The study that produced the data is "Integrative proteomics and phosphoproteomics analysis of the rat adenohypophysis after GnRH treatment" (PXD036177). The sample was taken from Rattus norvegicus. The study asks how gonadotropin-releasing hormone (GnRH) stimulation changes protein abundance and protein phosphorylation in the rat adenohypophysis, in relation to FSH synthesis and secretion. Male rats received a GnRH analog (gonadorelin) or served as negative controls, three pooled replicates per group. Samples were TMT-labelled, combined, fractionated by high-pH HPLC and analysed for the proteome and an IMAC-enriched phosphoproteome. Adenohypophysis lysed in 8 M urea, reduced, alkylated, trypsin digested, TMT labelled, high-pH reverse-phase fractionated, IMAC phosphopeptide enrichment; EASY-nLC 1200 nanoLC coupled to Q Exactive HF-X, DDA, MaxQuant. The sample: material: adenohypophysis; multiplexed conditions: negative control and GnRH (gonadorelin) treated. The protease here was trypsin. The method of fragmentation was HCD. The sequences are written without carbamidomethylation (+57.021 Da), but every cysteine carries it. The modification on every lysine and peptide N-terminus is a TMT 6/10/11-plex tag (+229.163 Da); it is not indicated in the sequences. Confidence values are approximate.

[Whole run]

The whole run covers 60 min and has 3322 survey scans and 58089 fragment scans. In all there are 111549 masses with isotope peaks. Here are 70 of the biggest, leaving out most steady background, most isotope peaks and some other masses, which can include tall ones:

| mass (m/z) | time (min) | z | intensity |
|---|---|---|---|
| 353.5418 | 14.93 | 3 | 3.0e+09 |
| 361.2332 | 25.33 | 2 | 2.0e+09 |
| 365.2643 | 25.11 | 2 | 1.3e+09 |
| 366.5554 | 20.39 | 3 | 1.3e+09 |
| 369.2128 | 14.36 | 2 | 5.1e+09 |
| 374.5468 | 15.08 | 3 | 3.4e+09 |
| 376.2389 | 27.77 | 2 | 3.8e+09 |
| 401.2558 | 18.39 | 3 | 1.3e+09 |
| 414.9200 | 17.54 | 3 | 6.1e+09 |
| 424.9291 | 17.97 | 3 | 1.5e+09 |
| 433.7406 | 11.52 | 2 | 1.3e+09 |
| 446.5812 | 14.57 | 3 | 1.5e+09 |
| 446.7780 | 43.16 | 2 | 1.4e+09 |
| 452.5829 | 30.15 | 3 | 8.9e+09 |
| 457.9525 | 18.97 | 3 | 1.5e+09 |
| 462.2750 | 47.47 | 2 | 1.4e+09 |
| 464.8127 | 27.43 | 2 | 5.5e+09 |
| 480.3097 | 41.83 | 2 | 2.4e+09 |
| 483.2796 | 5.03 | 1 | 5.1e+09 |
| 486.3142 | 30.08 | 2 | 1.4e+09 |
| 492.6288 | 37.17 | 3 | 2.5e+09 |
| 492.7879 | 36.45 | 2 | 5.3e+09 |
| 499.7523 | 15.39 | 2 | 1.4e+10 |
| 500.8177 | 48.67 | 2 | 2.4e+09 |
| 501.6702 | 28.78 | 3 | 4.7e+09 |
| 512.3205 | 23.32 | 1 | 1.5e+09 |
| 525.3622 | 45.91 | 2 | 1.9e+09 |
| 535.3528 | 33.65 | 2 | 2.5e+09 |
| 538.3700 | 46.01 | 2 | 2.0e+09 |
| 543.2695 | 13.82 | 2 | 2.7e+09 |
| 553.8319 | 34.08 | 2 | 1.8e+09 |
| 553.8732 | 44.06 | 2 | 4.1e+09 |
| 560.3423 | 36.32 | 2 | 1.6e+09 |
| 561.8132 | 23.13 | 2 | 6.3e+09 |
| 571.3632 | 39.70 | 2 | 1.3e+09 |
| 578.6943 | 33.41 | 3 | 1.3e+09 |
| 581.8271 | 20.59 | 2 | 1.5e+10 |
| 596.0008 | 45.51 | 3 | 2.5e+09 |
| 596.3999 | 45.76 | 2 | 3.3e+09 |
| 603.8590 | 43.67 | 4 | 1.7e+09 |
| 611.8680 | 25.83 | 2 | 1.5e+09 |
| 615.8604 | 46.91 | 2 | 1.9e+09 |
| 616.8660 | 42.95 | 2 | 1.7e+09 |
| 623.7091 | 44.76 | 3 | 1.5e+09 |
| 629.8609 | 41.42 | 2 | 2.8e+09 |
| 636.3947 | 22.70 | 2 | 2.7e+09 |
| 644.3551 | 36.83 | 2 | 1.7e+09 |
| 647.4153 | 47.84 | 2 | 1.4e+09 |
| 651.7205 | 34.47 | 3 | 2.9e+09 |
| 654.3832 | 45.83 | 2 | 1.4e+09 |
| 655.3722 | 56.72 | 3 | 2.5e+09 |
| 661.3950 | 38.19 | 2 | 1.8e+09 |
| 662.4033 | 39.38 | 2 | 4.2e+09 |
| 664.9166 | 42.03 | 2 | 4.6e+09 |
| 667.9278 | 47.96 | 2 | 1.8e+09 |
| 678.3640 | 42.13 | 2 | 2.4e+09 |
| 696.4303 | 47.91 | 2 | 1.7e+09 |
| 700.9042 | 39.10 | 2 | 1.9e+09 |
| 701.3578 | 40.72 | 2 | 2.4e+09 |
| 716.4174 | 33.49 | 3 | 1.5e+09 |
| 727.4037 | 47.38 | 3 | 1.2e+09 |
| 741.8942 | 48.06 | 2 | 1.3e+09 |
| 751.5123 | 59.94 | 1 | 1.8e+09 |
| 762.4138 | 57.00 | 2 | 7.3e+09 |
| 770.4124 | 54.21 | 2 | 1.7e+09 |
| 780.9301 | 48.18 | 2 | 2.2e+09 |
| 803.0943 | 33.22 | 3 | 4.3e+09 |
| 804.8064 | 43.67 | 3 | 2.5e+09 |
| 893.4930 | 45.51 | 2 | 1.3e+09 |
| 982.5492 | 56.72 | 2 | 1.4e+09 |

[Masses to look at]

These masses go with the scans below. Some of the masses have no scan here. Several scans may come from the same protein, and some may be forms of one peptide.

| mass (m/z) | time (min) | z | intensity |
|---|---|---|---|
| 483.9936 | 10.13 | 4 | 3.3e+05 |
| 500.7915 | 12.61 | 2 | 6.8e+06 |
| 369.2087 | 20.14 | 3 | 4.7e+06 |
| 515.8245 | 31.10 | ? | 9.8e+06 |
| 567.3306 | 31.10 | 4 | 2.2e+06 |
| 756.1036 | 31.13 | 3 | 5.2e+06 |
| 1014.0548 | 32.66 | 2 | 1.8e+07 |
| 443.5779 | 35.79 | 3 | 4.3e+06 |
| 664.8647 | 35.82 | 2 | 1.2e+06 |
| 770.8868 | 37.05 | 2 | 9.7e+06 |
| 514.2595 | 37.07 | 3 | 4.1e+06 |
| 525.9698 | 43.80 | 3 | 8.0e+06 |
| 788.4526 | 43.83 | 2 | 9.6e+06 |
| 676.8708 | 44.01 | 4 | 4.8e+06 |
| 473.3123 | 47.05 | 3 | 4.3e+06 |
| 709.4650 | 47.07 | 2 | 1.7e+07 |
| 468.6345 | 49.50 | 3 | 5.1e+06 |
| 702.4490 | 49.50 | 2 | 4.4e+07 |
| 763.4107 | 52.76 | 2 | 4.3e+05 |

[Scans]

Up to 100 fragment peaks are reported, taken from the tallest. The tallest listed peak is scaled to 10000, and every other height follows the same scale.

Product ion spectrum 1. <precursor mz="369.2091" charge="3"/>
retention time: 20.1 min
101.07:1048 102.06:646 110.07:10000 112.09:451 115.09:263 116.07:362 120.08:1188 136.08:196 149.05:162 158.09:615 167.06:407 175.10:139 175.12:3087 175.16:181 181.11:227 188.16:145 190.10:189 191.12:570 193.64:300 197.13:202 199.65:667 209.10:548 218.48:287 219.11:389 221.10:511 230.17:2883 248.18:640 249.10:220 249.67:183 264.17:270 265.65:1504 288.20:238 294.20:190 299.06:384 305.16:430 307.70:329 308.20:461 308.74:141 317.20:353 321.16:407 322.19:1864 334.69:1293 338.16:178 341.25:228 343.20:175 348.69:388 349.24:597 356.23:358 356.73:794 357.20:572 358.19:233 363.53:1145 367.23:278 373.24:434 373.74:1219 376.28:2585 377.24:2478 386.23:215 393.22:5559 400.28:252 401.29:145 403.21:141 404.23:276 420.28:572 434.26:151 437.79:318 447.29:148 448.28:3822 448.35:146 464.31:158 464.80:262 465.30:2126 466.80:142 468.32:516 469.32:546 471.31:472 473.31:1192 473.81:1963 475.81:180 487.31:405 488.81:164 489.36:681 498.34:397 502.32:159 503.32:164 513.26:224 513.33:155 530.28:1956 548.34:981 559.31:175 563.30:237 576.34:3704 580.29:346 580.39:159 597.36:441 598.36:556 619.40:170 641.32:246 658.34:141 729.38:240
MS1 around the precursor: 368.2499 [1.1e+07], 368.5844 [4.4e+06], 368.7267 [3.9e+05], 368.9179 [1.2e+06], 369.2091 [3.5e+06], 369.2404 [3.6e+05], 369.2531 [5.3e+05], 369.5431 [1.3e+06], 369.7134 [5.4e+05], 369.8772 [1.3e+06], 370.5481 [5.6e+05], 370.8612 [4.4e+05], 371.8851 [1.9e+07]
Ion assignments:
y1 +R: 175.12
y2 +F: 322.19
y3 +A: 393.22
y4 +H: 530.28
y4++: 265.65
y5 +Q: 658.34
y6 +A: 729.38
b1 +F: 377.24
b2 +A: 448.28
b3 +Q: 576.34
b4++ +H: 357.20
y1-NH3: 158.09
y2-NH3: 305.16
y4-NH3: 513.26
y5-NH3: 641.32
y5-NH3++: 321.16
b3-NH3: 559.31
b4-NH3++: 348.69
a1: 349.24
a2: 420.28
a3: 548.34
precursor-NH3+++: 363.53
internal HA-CO: 181.11
internal AF-CO: 191.12
internal HA: 209.10
internal AF: 219.11
immonium Q: 101.07
immonium H: 110.07
immonium R-NH3: 112.09
immonium F: 120.08
tag ion: 230.17
First choice: FAQHAFR
Estimated probability: 0.99

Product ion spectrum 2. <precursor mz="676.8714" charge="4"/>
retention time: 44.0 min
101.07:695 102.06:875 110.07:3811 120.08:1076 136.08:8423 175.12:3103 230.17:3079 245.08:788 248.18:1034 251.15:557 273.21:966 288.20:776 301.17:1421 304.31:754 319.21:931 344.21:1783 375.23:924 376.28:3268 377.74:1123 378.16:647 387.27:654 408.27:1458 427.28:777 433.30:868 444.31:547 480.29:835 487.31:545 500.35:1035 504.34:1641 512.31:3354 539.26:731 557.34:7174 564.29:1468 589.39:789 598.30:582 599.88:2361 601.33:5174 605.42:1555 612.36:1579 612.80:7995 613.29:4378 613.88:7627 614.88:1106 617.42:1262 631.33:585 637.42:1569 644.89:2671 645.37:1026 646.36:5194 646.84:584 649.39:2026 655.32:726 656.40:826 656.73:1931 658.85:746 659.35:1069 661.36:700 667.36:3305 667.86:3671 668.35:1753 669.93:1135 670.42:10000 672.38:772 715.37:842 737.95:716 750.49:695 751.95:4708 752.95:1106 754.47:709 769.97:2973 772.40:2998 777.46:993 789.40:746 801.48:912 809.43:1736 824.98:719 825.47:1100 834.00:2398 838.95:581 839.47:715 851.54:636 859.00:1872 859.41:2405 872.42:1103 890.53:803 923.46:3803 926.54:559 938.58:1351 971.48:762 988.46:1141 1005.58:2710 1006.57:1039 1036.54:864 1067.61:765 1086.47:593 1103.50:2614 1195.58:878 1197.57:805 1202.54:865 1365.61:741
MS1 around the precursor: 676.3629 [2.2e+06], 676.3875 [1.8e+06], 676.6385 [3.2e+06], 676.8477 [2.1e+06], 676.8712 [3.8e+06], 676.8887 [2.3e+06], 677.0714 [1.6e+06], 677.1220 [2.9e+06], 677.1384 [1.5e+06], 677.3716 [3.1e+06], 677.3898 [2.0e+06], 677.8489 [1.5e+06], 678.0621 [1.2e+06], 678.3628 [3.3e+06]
Ion assignments:
y1 +R: 175.12
y2 +I: 288.20
y3 +S: 375.23
y5 +PE: 601.33
y5++: 301.17
y6 +N: 715.37
y7 +G: 772.40
y8 +S: 859.41
y9 +E: 988.46
y10 +D: 1103.50
y11 +V: 1202.54
y12 +Y: 1365.61
b3++ +DLK: 408.27
b6++ +PSN: 557.34
b7++ +I: 613.88
b8++ +L: 670.42
b9++ +Y: 751.95
b10++ +V: 801.48
b11++ +D: 859.00
y10-NH3: 1086.47
precursor-H2O++++: 672.38
internal YVD: 378.16
immonium E: 102.06
immonium Y: 136.08
tag ion: 230.17
First choice: DLKPSNILYVDESGNPESIR
Estimated probability: 0.99

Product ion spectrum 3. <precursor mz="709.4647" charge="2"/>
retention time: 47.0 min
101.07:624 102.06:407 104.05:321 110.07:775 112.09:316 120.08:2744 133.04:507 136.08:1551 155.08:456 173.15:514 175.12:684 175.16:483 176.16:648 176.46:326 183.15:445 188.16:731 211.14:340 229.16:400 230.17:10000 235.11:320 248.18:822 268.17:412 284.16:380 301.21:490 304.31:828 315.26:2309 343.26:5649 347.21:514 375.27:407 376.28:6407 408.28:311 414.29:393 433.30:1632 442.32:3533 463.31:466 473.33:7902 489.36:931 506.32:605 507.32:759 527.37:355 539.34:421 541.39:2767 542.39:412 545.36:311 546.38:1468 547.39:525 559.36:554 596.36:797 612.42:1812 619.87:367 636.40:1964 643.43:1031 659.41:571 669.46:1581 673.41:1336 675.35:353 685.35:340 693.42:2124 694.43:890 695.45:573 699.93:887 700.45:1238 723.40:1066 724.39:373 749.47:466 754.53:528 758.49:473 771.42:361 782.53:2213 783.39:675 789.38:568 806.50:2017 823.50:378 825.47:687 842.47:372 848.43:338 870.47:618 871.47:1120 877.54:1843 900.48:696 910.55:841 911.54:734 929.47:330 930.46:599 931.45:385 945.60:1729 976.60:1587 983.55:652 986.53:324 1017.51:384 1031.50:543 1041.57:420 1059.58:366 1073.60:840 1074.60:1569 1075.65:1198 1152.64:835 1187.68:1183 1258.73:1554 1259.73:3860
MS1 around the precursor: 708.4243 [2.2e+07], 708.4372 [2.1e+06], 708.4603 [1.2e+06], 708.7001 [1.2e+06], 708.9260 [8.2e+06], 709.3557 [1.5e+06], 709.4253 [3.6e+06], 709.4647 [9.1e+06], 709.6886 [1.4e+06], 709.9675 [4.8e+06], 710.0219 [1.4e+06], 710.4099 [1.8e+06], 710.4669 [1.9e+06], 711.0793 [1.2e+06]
Ion assignments:
y1 +K: 376.28
y2 +P: 473.33
y3 +Y: 636.40
y4 +L: 749.47
y5 +G: 806.50
y6 +A: 877.54
y7 +V: 976.60
y8 +V: 1075.65
b1 +L: 343.26
b2 +V: 442.32
b3 +V: 541.39
b4 +A: 612.42
b5 +G: 669.46
b6 +L: 782.53
b7 +Y: 945.60
a1: 315.26
precursor-H2O++: 700.45
immonium Y: 136.08
tag ion: 230.17
First choice: LVVAGLYPK
Estimated probability: 0.99

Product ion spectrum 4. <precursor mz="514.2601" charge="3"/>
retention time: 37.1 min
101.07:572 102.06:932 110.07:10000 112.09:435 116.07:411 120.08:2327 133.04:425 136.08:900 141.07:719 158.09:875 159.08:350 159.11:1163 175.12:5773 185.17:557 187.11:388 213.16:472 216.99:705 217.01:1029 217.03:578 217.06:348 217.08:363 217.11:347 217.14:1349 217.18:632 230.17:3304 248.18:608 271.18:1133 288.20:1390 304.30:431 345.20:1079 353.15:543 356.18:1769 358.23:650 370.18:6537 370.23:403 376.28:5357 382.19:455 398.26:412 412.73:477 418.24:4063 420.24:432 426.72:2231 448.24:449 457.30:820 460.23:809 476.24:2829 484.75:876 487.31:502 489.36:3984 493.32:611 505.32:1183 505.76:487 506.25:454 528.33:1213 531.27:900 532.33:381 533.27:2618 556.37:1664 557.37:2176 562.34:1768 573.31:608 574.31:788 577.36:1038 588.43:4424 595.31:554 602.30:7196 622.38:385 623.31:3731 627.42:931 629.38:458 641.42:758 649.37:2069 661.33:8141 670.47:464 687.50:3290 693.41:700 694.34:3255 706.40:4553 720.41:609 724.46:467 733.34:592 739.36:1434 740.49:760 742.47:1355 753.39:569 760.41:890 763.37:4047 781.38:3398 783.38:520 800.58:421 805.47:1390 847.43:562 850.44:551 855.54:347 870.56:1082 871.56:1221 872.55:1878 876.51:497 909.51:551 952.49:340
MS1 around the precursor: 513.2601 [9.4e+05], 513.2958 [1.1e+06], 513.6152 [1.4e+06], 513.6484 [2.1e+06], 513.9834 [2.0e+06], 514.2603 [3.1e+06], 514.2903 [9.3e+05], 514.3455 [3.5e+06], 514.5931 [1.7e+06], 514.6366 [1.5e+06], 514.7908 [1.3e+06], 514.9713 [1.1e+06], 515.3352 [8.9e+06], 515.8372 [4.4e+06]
Ion assignments:
y1 +R: 175.12
y4 +GSV: 418.24
y5 +D: 533.27
y7 +GA: 661.33
y9 +SV: 847.43
b1 +D: 345.20
b2 +M: 476.24
b3 +F: 623.31
b4 +A: 694.34
b5 +S: 781.38
y1-NH3: 158.09
b5-H2O: 763.37
a2: 448.24
a3: 595.31
a5: 753.39
immonium R-NH3: 112.09
immonium F: 120.08
tag ion: 230.17
First choice: DMFASVGADGSVR
Estimated probability: 0.99
Likely interfering peptide: DDAAHLVVLK [z=3] - y1 376.28, b2 460.23, y2 489.36, y3 588.43, b4 602.30, y4 687.50, b5 739.36, y5 800.58

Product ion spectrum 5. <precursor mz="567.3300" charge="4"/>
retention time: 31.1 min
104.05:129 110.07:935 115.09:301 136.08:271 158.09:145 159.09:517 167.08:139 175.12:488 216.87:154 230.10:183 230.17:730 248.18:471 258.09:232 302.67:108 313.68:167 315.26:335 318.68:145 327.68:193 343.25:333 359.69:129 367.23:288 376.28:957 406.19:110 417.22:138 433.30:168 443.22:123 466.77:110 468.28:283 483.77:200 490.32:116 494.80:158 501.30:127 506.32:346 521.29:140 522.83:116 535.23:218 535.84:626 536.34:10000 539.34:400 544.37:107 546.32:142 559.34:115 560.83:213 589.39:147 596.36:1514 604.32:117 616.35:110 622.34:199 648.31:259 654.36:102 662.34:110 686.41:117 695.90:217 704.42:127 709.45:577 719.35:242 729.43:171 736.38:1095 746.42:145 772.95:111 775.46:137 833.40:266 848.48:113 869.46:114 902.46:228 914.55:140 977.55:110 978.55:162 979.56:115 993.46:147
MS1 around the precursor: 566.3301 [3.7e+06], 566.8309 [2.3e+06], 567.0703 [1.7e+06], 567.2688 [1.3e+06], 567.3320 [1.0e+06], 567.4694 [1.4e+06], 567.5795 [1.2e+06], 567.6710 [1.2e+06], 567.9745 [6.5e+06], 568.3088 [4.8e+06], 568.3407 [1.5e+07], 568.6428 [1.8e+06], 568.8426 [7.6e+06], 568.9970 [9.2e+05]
Ion assignments:
y1 +K: 376.28
y3 +NV: 589.39
y8++: 695.90
y9++ +T: 746.42
b1 +I: 343.25
b2 +Y: 506.32
b4 +PT: 704.42
b5 +A: 775.46
b4-H2O: 686.41
a1: 315.26
immonium Y: 136.08
tag ion: 230.17
First choice: IYPTATGEKEENVK
Estimated probability: 0.90

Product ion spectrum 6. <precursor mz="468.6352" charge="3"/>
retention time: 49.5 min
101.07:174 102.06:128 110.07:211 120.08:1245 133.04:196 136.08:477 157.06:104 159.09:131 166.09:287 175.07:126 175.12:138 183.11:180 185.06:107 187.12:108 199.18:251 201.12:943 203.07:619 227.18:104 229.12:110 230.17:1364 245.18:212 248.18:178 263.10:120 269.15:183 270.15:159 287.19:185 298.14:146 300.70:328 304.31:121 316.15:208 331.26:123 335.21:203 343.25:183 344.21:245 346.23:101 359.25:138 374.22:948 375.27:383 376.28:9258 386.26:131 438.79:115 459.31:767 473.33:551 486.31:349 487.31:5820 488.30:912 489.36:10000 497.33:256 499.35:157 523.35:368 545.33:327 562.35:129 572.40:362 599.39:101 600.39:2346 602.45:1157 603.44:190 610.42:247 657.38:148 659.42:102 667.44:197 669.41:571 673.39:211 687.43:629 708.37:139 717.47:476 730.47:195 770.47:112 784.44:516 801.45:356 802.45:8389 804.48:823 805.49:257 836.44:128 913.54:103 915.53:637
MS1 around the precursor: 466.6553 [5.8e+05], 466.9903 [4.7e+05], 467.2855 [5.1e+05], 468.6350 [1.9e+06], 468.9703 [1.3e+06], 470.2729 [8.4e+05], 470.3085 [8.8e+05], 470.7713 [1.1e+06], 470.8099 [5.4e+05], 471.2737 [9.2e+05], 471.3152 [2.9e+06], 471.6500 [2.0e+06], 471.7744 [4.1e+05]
Ion assignments:
y1 +K: 376.28
y2 +L: 489.36
y2++: 245.18
y3 +I: 602.45
y4 +D: 717.47
b1 +G: 287.19
b2 +S: 374.22
b3 +L: 487.31
b4 +L: 600.39
b5 +S: 687.43
b6 +D: 802.45
b7 +I: 915.53
y1-NH3: 359.25
b5-H2O: 669.41
b6-H2O: 784.44
a2: 346.23
a3: 459.31
a4: 572.40
internal SD-CO: 175.07
internal SL-H2O: 183.11
internal SD-H2O: 185.06
internal LL-CO: 199.18
internal SL: 201.12
internal SD: 203.07
internal LL: 227.18
internal DI: 229.12
internal LSD-H2O: 298.14
internal LSD: 316.15
tag ion: 230.17
First choice: GSLLSDILK
Estimated probability: 0.99

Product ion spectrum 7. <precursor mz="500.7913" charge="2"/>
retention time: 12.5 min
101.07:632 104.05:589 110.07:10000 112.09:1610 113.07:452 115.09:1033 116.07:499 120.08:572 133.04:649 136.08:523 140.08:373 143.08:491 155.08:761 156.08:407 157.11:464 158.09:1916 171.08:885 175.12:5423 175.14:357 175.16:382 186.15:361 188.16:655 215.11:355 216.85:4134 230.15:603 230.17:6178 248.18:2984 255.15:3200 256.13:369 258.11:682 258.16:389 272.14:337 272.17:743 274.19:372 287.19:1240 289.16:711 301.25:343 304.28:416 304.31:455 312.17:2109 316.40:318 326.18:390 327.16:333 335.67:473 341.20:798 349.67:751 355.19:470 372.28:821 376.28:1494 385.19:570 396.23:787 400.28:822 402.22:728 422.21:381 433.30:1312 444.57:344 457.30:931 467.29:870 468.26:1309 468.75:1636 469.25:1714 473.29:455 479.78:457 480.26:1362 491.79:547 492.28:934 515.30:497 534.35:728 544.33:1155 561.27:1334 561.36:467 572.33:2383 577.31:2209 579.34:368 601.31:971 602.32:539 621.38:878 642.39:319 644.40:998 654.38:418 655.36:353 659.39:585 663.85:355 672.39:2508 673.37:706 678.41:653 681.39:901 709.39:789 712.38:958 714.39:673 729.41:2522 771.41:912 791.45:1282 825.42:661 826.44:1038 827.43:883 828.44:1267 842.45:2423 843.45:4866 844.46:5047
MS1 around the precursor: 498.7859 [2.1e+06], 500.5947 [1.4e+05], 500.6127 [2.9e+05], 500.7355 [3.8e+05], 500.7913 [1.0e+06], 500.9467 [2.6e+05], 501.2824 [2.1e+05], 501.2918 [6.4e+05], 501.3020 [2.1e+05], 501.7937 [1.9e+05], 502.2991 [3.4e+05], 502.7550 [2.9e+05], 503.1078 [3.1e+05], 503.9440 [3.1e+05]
Ion assignments:
y1 +R: 175.12
y2 +P: 272.17
y6: 601.31
y7 +I: 714.39
b1 +G: 287.19
b2 +I: 400.28
b3 +G: 457.30
b4 +S: 544.33
b5 +Q: 672.39
b6 +G: 729.41
y1-H2O: 157.11
y1-NH3: 158.09
y2-NH3: 255.15
y3-NH3: 312.17
b5-H2O: 654.38
b5-NH3: 655.36
b6-NH3: 712.38
a2: 372.28
a5: 644.40
precursor-H2O++: 491.79
precursor-NH3++: 492.28
immonium Q: 101.07
immonium R-NH3: 112.09
tag ion: 230.17
First choice: GIGSQGPR
Estimated probability: 0.99

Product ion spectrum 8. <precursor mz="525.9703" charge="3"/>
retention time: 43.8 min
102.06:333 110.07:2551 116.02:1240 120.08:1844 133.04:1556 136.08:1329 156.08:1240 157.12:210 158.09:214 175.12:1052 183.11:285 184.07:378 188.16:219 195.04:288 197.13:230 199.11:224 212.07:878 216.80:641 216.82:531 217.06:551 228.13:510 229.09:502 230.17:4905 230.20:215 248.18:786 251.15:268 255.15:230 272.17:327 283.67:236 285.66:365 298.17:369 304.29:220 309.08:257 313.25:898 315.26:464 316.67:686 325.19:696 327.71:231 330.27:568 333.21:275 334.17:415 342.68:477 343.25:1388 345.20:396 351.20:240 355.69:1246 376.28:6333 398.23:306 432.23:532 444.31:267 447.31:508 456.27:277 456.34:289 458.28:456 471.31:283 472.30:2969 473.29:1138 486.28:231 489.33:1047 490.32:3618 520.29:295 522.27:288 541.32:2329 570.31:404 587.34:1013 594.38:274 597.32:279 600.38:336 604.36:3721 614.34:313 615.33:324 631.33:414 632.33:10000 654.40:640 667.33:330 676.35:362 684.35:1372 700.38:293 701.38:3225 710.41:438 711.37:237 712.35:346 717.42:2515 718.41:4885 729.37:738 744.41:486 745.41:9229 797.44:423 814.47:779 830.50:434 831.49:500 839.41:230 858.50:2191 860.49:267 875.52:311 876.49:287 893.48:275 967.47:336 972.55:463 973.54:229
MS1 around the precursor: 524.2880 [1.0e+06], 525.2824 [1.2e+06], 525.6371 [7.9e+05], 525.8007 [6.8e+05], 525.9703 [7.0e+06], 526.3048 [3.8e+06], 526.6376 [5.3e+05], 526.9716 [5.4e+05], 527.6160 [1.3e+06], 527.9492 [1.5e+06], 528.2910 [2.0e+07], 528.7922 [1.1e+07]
Ion assignments:
y1 +K: 376.28
y2 +N: 490.32
y3 +N: 604.36
y4 +N: 718.41
y5 +L: 831.49
b1 +L: 343.25
b2 +E: 472.30
b3 +C: 632.33
b4 +L: 745.41
b5 +L: 858.50
b6 +N: 972.55
y2-NH3: 473.29
y3-NH3: 587.34
y4-NH3: 701.38
y4-NH3++: 351.20
y5-NH3: 814.47
a1: 315.26
a2: 444.31
a4: 717.42
a5: 830.50
precursor-NH3+++: 520.29
internal LN: 228.13
internal NN: 229.09
immonium E: 102.06
immonium C(cam): 133.04
tag ion: 230.17
First choice: LECLLNNNK
Estimated probability: 0.99

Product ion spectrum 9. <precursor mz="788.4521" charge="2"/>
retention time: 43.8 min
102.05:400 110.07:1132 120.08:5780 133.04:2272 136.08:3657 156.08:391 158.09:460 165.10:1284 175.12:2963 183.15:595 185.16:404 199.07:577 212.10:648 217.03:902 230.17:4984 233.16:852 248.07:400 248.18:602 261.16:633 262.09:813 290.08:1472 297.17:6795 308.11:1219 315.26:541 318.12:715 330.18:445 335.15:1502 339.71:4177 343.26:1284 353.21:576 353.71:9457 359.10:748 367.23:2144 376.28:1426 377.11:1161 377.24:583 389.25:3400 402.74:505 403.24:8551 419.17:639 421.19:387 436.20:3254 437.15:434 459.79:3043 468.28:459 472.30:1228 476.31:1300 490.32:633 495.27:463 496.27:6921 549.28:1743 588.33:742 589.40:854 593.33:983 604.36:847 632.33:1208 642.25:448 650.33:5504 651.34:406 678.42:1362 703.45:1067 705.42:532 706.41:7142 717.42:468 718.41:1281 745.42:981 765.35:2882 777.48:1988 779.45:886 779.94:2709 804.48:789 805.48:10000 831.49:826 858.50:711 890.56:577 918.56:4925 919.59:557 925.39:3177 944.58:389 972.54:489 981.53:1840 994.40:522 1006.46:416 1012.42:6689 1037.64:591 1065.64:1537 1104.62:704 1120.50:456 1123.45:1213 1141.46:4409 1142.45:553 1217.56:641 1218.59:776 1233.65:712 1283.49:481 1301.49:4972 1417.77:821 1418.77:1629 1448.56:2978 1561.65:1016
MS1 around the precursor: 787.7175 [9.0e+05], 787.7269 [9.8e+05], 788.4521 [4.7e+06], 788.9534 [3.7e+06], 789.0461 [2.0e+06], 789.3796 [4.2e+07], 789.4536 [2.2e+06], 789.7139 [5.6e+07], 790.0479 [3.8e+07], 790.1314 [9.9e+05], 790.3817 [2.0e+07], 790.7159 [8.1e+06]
The same neutral mass as scan 8, in a different charge state and at about the same time. Recurring here: scan 8's b4, b5, b6, y1, y2, y3, y4 and y5.
Ion assignments:
y1 +K: 376.28
y2 +N: 490.32
y3 +N: 604.36
y4 +N: 718.41
y5 +L: 831.49
y6 +L: 944.58
y7 +C: 1104.62
y8 +E: 1233.65
b1 +L: 343.26
b2 +E: 472.30
b3 +C: 632.33
b4 +L: 745.42
b5 +L: 858.50
b6 +N: 972.54
a1: 315.26
a4: 717.42
precursor-H2O++: 779.45
precursor-NH3++: 779.94
immonium E: 102.05
immonium C(cam): 133.04
tag ion: 230.17
First choice: LECLLNNNK
Estimated probability: 0.90
Likely interfering peptide: HEPLVLFCESCDTLTCR [z=3] - y1 175.12, y2 335.15, y3 436.20, b2 496.27, y4 549.28, b3 593.33, y5 650.33, b4 706.41, y6 765.35, b5 805.48, b6 918.56, y7 925.39, y8 1012.42, b7 1065.64, y9 1141.46, y10 1301.49, y11 1448.56, y12 1561.65

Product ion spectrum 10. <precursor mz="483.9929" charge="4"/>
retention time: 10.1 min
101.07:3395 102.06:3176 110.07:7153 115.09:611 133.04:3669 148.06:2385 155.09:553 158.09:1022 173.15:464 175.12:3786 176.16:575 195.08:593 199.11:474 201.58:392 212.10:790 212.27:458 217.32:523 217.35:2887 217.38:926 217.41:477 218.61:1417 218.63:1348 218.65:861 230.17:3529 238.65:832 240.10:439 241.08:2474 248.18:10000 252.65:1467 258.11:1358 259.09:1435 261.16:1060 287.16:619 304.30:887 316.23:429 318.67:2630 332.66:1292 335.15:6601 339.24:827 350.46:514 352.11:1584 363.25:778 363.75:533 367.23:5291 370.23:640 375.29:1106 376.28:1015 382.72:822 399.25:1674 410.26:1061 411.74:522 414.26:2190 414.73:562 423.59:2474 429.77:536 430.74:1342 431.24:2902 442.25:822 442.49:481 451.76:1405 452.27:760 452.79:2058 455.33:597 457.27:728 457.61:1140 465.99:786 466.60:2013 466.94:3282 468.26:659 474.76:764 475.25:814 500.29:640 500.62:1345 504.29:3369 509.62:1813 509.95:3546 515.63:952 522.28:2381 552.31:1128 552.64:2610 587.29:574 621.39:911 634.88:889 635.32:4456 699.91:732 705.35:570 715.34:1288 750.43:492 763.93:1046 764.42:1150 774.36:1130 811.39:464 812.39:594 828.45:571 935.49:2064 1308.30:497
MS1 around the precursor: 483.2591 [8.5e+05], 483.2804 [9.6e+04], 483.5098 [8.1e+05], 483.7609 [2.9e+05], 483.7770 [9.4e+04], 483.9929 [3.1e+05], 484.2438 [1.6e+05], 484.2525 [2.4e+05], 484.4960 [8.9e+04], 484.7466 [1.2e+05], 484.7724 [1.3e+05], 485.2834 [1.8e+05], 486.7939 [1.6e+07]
Ion assignments:
y1 +R: 175.12
y2 +C: 335.15
y6: 774.36
y8++ +LR: 522.28
y10++ +PE: 635.32
y11++ +C: 715.34
b1 +H: 367.23
b2 +H: 504.29
b2++: 252.65
b3++ +C: 332.66
y1-NH3: 158.09
a1: 339.24
immonium Q: 101.07
immonium E: 102.06
immonium H: 110.07
immonium C(cam): 133.04
tag ion: 230.17
First choice: HHCPELRPVQDCR
Estimated probability: 0.99

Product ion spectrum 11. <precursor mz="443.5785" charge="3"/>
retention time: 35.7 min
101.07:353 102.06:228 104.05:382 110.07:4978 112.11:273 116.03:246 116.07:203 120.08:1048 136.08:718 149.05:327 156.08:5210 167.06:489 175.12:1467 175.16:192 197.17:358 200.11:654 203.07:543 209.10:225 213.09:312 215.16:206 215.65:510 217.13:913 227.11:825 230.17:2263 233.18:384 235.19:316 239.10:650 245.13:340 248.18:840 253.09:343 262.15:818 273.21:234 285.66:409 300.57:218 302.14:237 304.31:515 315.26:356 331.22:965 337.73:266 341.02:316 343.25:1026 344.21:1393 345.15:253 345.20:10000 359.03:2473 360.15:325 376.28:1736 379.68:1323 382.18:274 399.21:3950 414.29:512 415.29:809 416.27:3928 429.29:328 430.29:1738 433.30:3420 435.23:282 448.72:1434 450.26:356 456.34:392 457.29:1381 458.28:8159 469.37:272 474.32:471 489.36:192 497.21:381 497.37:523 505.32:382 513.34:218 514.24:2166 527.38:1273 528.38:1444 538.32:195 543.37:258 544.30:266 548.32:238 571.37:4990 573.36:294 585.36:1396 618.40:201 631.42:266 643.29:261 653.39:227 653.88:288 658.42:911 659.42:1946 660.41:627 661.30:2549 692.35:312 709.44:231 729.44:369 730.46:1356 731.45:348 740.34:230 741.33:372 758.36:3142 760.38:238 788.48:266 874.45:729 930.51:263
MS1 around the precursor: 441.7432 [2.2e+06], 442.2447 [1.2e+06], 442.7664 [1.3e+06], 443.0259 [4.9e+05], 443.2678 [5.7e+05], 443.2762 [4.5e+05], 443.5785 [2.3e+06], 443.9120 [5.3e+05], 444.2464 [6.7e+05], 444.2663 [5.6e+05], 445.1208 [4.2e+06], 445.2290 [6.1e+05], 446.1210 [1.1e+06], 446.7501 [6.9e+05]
Ion assignments:
y1 +R: 175.12
y2 +S: 262.15
y3 +H: 399.21
y3++: 200.11
y4 +D: 514.24
y5 +F: 661.30
y6 +P: 758.36
y6++: 379.68
b1 +D: 345.20
b2 +I: 458.28
b3 +L: 571.37
b6 +PFD: 930.51
y3-NH3: 382.18
y4-NH3: 497.21
y5-H2O: 643.29
y6-H2O: 740.34
y6-NH3: 741.33
a2: 430.29
a3: 543.37
internal PF-CO: 217.13
internal PF: 245.13
internal DH: 253.09
internal PFD: 360.15
immonium H: 110.07
immonium F: 120.08
tag ion: 230.17
First choice: DILPFDHSR
Estimated probability: 0.99

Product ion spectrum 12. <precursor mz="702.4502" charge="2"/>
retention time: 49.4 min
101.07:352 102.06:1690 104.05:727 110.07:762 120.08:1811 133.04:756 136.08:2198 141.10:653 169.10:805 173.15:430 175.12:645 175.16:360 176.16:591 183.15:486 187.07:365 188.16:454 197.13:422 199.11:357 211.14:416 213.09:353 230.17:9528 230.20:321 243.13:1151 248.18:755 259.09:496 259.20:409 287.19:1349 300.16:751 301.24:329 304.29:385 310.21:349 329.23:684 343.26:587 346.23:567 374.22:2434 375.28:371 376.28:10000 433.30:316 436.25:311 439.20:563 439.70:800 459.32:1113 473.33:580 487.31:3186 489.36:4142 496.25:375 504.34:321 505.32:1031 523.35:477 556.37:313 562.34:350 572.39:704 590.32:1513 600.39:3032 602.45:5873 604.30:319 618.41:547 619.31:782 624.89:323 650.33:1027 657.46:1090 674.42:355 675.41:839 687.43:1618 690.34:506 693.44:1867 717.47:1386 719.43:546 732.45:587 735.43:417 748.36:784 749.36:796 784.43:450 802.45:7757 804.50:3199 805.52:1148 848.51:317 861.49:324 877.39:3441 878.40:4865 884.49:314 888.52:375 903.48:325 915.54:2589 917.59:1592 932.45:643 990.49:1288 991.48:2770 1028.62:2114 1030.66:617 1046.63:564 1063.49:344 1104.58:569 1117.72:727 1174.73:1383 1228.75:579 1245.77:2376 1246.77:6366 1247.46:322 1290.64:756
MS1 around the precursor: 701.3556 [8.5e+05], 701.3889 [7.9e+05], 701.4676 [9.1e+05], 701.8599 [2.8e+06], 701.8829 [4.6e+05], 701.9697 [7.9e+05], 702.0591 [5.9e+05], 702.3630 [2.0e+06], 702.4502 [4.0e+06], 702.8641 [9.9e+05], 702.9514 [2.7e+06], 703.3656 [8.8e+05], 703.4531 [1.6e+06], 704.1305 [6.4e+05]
The same neutral mass as scan 6, in a different charge state and at about the same time. Recurring here: that scan's b4, b5, b6, b7, y1, y2, y3 and y4.
Ion assignments:
y1 +K: 376.28
y2 +L: 489.36
y3 +I: 602.45
y4 +D: 717.47
y5 +S: 804.50
y6 +L: 917.59
y7 +L: 1030.66
y8 +S: 1117.72
b1 +G: 287.19
b2 +S: 374.22
b3 +L: 487.31
b4 +L: 600.39
b5 +S: 687.43
b6 +D: 802.45
b7 +I: 915.54
b8 +L: 1028.62
b6-H2O: 784.43
a1: 259.20
a2: 346.23
a3: 459.32
a4: 572.39
precursor-H2O++: 693.44
tag ion: 230.17
First choice: GSLLSDILK
Estimated probability: 0.99

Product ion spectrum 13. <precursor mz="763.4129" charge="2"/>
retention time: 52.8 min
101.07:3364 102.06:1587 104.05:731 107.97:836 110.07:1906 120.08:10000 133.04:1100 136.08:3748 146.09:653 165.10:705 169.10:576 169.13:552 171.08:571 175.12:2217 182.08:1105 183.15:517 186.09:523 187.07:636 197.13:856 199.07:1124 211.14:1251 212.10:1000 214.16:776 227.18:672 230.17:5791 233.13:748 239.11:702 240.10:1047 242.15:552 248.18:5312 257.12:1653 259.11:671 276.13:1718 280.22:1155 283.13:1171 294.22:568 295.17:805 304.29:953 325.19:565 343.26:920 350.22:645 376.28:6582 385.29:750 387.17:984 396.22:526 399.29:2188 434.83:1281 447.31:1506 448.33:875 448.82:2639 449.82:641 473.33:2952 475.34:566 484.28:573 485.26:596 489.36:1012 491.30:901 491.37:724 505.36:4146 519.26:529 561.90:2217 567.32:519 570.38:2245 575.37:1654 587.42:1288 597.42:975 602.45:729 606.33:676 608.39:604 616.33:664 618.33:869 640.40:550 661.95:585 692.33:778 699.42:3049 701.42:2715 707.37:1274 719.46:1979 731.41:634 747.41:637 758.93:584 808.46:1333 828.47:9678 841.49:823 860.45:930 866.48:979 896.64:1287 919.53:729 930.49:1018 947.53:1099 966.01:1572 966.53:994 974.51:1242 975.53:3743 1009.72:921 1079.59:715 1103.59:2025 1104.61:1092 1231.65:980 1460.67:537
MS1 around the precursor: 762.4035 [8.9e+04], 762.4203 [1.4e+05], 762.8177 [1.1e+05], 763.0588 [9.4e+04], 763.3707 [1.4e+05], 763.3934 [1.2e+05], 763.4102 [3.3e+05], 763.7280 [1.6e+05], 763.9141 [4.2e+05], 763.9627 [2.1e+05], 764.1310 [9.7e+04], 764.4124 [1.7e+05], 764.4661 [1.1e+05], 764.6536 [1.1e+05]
Ion assignments:
y1 +Y: 182.08
y2 +L: 295.17
b1 +L: 343.26
b3 +NL: 570.38
b4 +E: 699.42
b5 +E: 828.47
b6 +F: 975.53
b7 +Q: 1103.59
b8 +Q: 1231.65
immonium Q: 101.07
immonium E: 102.06
immonium F: 120.08
immonium Y: 136.08
tag ion: 230.17
First choice: LNLEEFQQLY
Estimated probability: 0.99

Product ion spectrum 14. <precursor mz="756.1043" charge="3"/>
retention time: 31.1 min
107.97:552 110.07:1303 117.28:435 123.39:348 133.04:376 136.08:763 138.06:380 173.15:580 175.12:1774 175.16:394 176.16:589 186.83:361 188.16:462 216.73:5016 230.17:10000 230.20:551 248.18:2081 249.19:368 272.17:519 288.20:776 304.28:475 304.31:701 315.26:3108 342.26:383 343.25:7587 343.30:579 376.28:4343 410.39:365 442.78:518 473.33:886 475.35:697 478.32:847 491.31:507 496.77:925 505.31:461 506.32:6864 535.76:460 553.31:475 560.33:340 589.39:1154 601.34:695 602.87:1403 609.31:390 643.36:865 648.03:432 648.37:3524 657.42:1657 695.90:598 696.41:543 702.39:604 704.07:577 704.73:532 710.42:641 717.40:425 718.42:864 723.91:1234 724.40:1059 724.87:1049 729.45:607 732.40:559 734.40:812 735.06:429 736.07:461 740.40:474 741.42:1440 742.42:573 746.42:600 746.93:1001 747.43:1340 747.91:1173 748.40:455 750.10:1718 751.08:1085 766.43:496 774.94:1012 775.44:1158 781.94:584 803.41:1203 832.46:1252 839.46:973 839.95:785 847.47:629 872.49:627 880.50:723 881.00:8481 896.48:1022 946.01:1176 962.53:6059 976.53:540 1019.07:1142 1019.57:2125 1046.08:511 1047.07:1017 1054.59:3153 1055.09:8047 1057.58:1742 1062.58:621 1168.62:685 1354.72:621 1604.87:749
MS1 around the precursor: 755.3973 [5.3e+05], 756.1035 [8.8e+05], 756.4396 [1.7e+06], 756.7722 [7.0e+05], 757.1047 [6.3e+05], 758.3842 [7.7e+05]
Same neutral mass as scan 5, at another charge and at about the same time. The peaks in common include scan 5's b1, b2, b5, y1, y3, y8++ and y9++.
Ion assignments:
y1 +K: 376.28
y2 +V: 475.35
y3 +N: 589.39
y4 +E: 718.42
y5 +E: 847.47
y6++ +K: 602.87
y8++ +GE: 695.90
y9++ +T: 746.42
y10++ +A: 781.94
y11++ +T: 832.46
y12++ +P: 881.00
y13++ +Y: 962.53
b1 +I: 343.25
b2 +Y: 506.32
b5 +PTA: 775.44
b8 +TGE: 1062.58
b9++ +K: 710.42
b10++ +E: 774.94
b11++ +E: 839.46
b12++ +N: 896.48
b13++ +V: 946.01
y12-NH3++: 872.49
b10-NH3++: 766.43
a1: 315.26
a2: 478.32
precursor-H2O+++: 750.10
immonium Y: 136.08
tag ion: 230.17
y9++ M+1: 746.93
y9++ M+2: 747.43
First choice: IYPTATGEKEENVK
Estimated probability: 0.99

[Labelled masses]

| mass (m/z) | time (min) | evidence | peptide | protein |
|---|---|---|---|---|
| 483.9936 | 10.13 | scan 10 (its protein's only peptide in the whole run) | HHCPELRPVQDCR | Tor4a (rests on one peptide) |
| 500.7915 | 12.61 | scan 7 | GIGSQGPR | Col12a1 |
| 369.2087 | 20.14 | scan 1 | FAQHAFR | Vsnl1 (or a close relative) |
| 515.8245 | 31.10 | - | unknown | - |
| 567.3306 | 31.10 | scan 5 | IYPTATGEKEENVK | Ptpn12 |
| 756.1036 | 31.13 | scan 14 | IYPTATGEKEENVK | Ptpn12 |
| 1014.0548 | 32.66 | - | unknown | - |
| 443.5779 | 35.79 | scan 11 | DILPFDHSR | Ptpn12 |
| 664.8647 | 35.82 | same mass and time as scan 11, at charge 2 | DILPFDHSR | Ptpn12 |
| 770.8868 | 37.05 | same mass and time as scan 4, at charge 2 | DMFASVGADGSVR | Dcaf7 |
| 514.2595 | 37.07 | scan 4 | DMFASVGADGSVR | Dcaf7 |
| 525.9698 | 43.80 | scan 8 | LECLLNNNK | Dcaf7 |
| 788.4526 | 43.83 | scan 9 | LECLLNNNK | Dcaf7 |
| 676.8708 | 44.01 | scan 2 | DLKPSNILYVDESGNPESIR | Rps6ka3 |
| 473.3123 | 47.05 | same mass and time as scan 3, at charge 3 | LVVAGLYPK | Igsf1 |
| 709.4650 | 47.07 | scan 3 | LVVAGLYPK | Igsf1 |
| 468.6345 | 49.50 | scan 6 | GSLLSDILK | Igsf1 |
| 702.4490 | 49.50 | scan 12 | GSLLSDILK | Igsf1 |
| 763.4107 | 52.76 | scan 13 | LNLEEFQQLY | Vsnl1 (or a close relative) |

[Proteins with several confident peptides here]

- Scans 1 and 13: 2 peptides of Visinin-like protein 1 (Vsnl1, P62762). These scans cover residues 43-52 and 64-70 of its 191 residues. Each could also come from a close relative.
- Scans 3, 6 and 12: 2 peptides of Immunoglobulin superfamily member 1 (Igsf1, Q925N6). These scans cover residues 210-218 and 296-304 of its 1320 residues.
- Scans 4, 8 and 9: 2 peptides of DDB1- and CUL4-associated factor 7 (Dcaf7, A6HJZ8). These scans cover residues 107-115 and 190-202 of its 342 residues.
- Scans 5, 11 and 14: 2 peptides of Tyrosine-protein phosphatase non-receptor type 12 (Ptpn12, A6K5C4). These scans cover residues 47-60 and 66-74 of its 766 residues.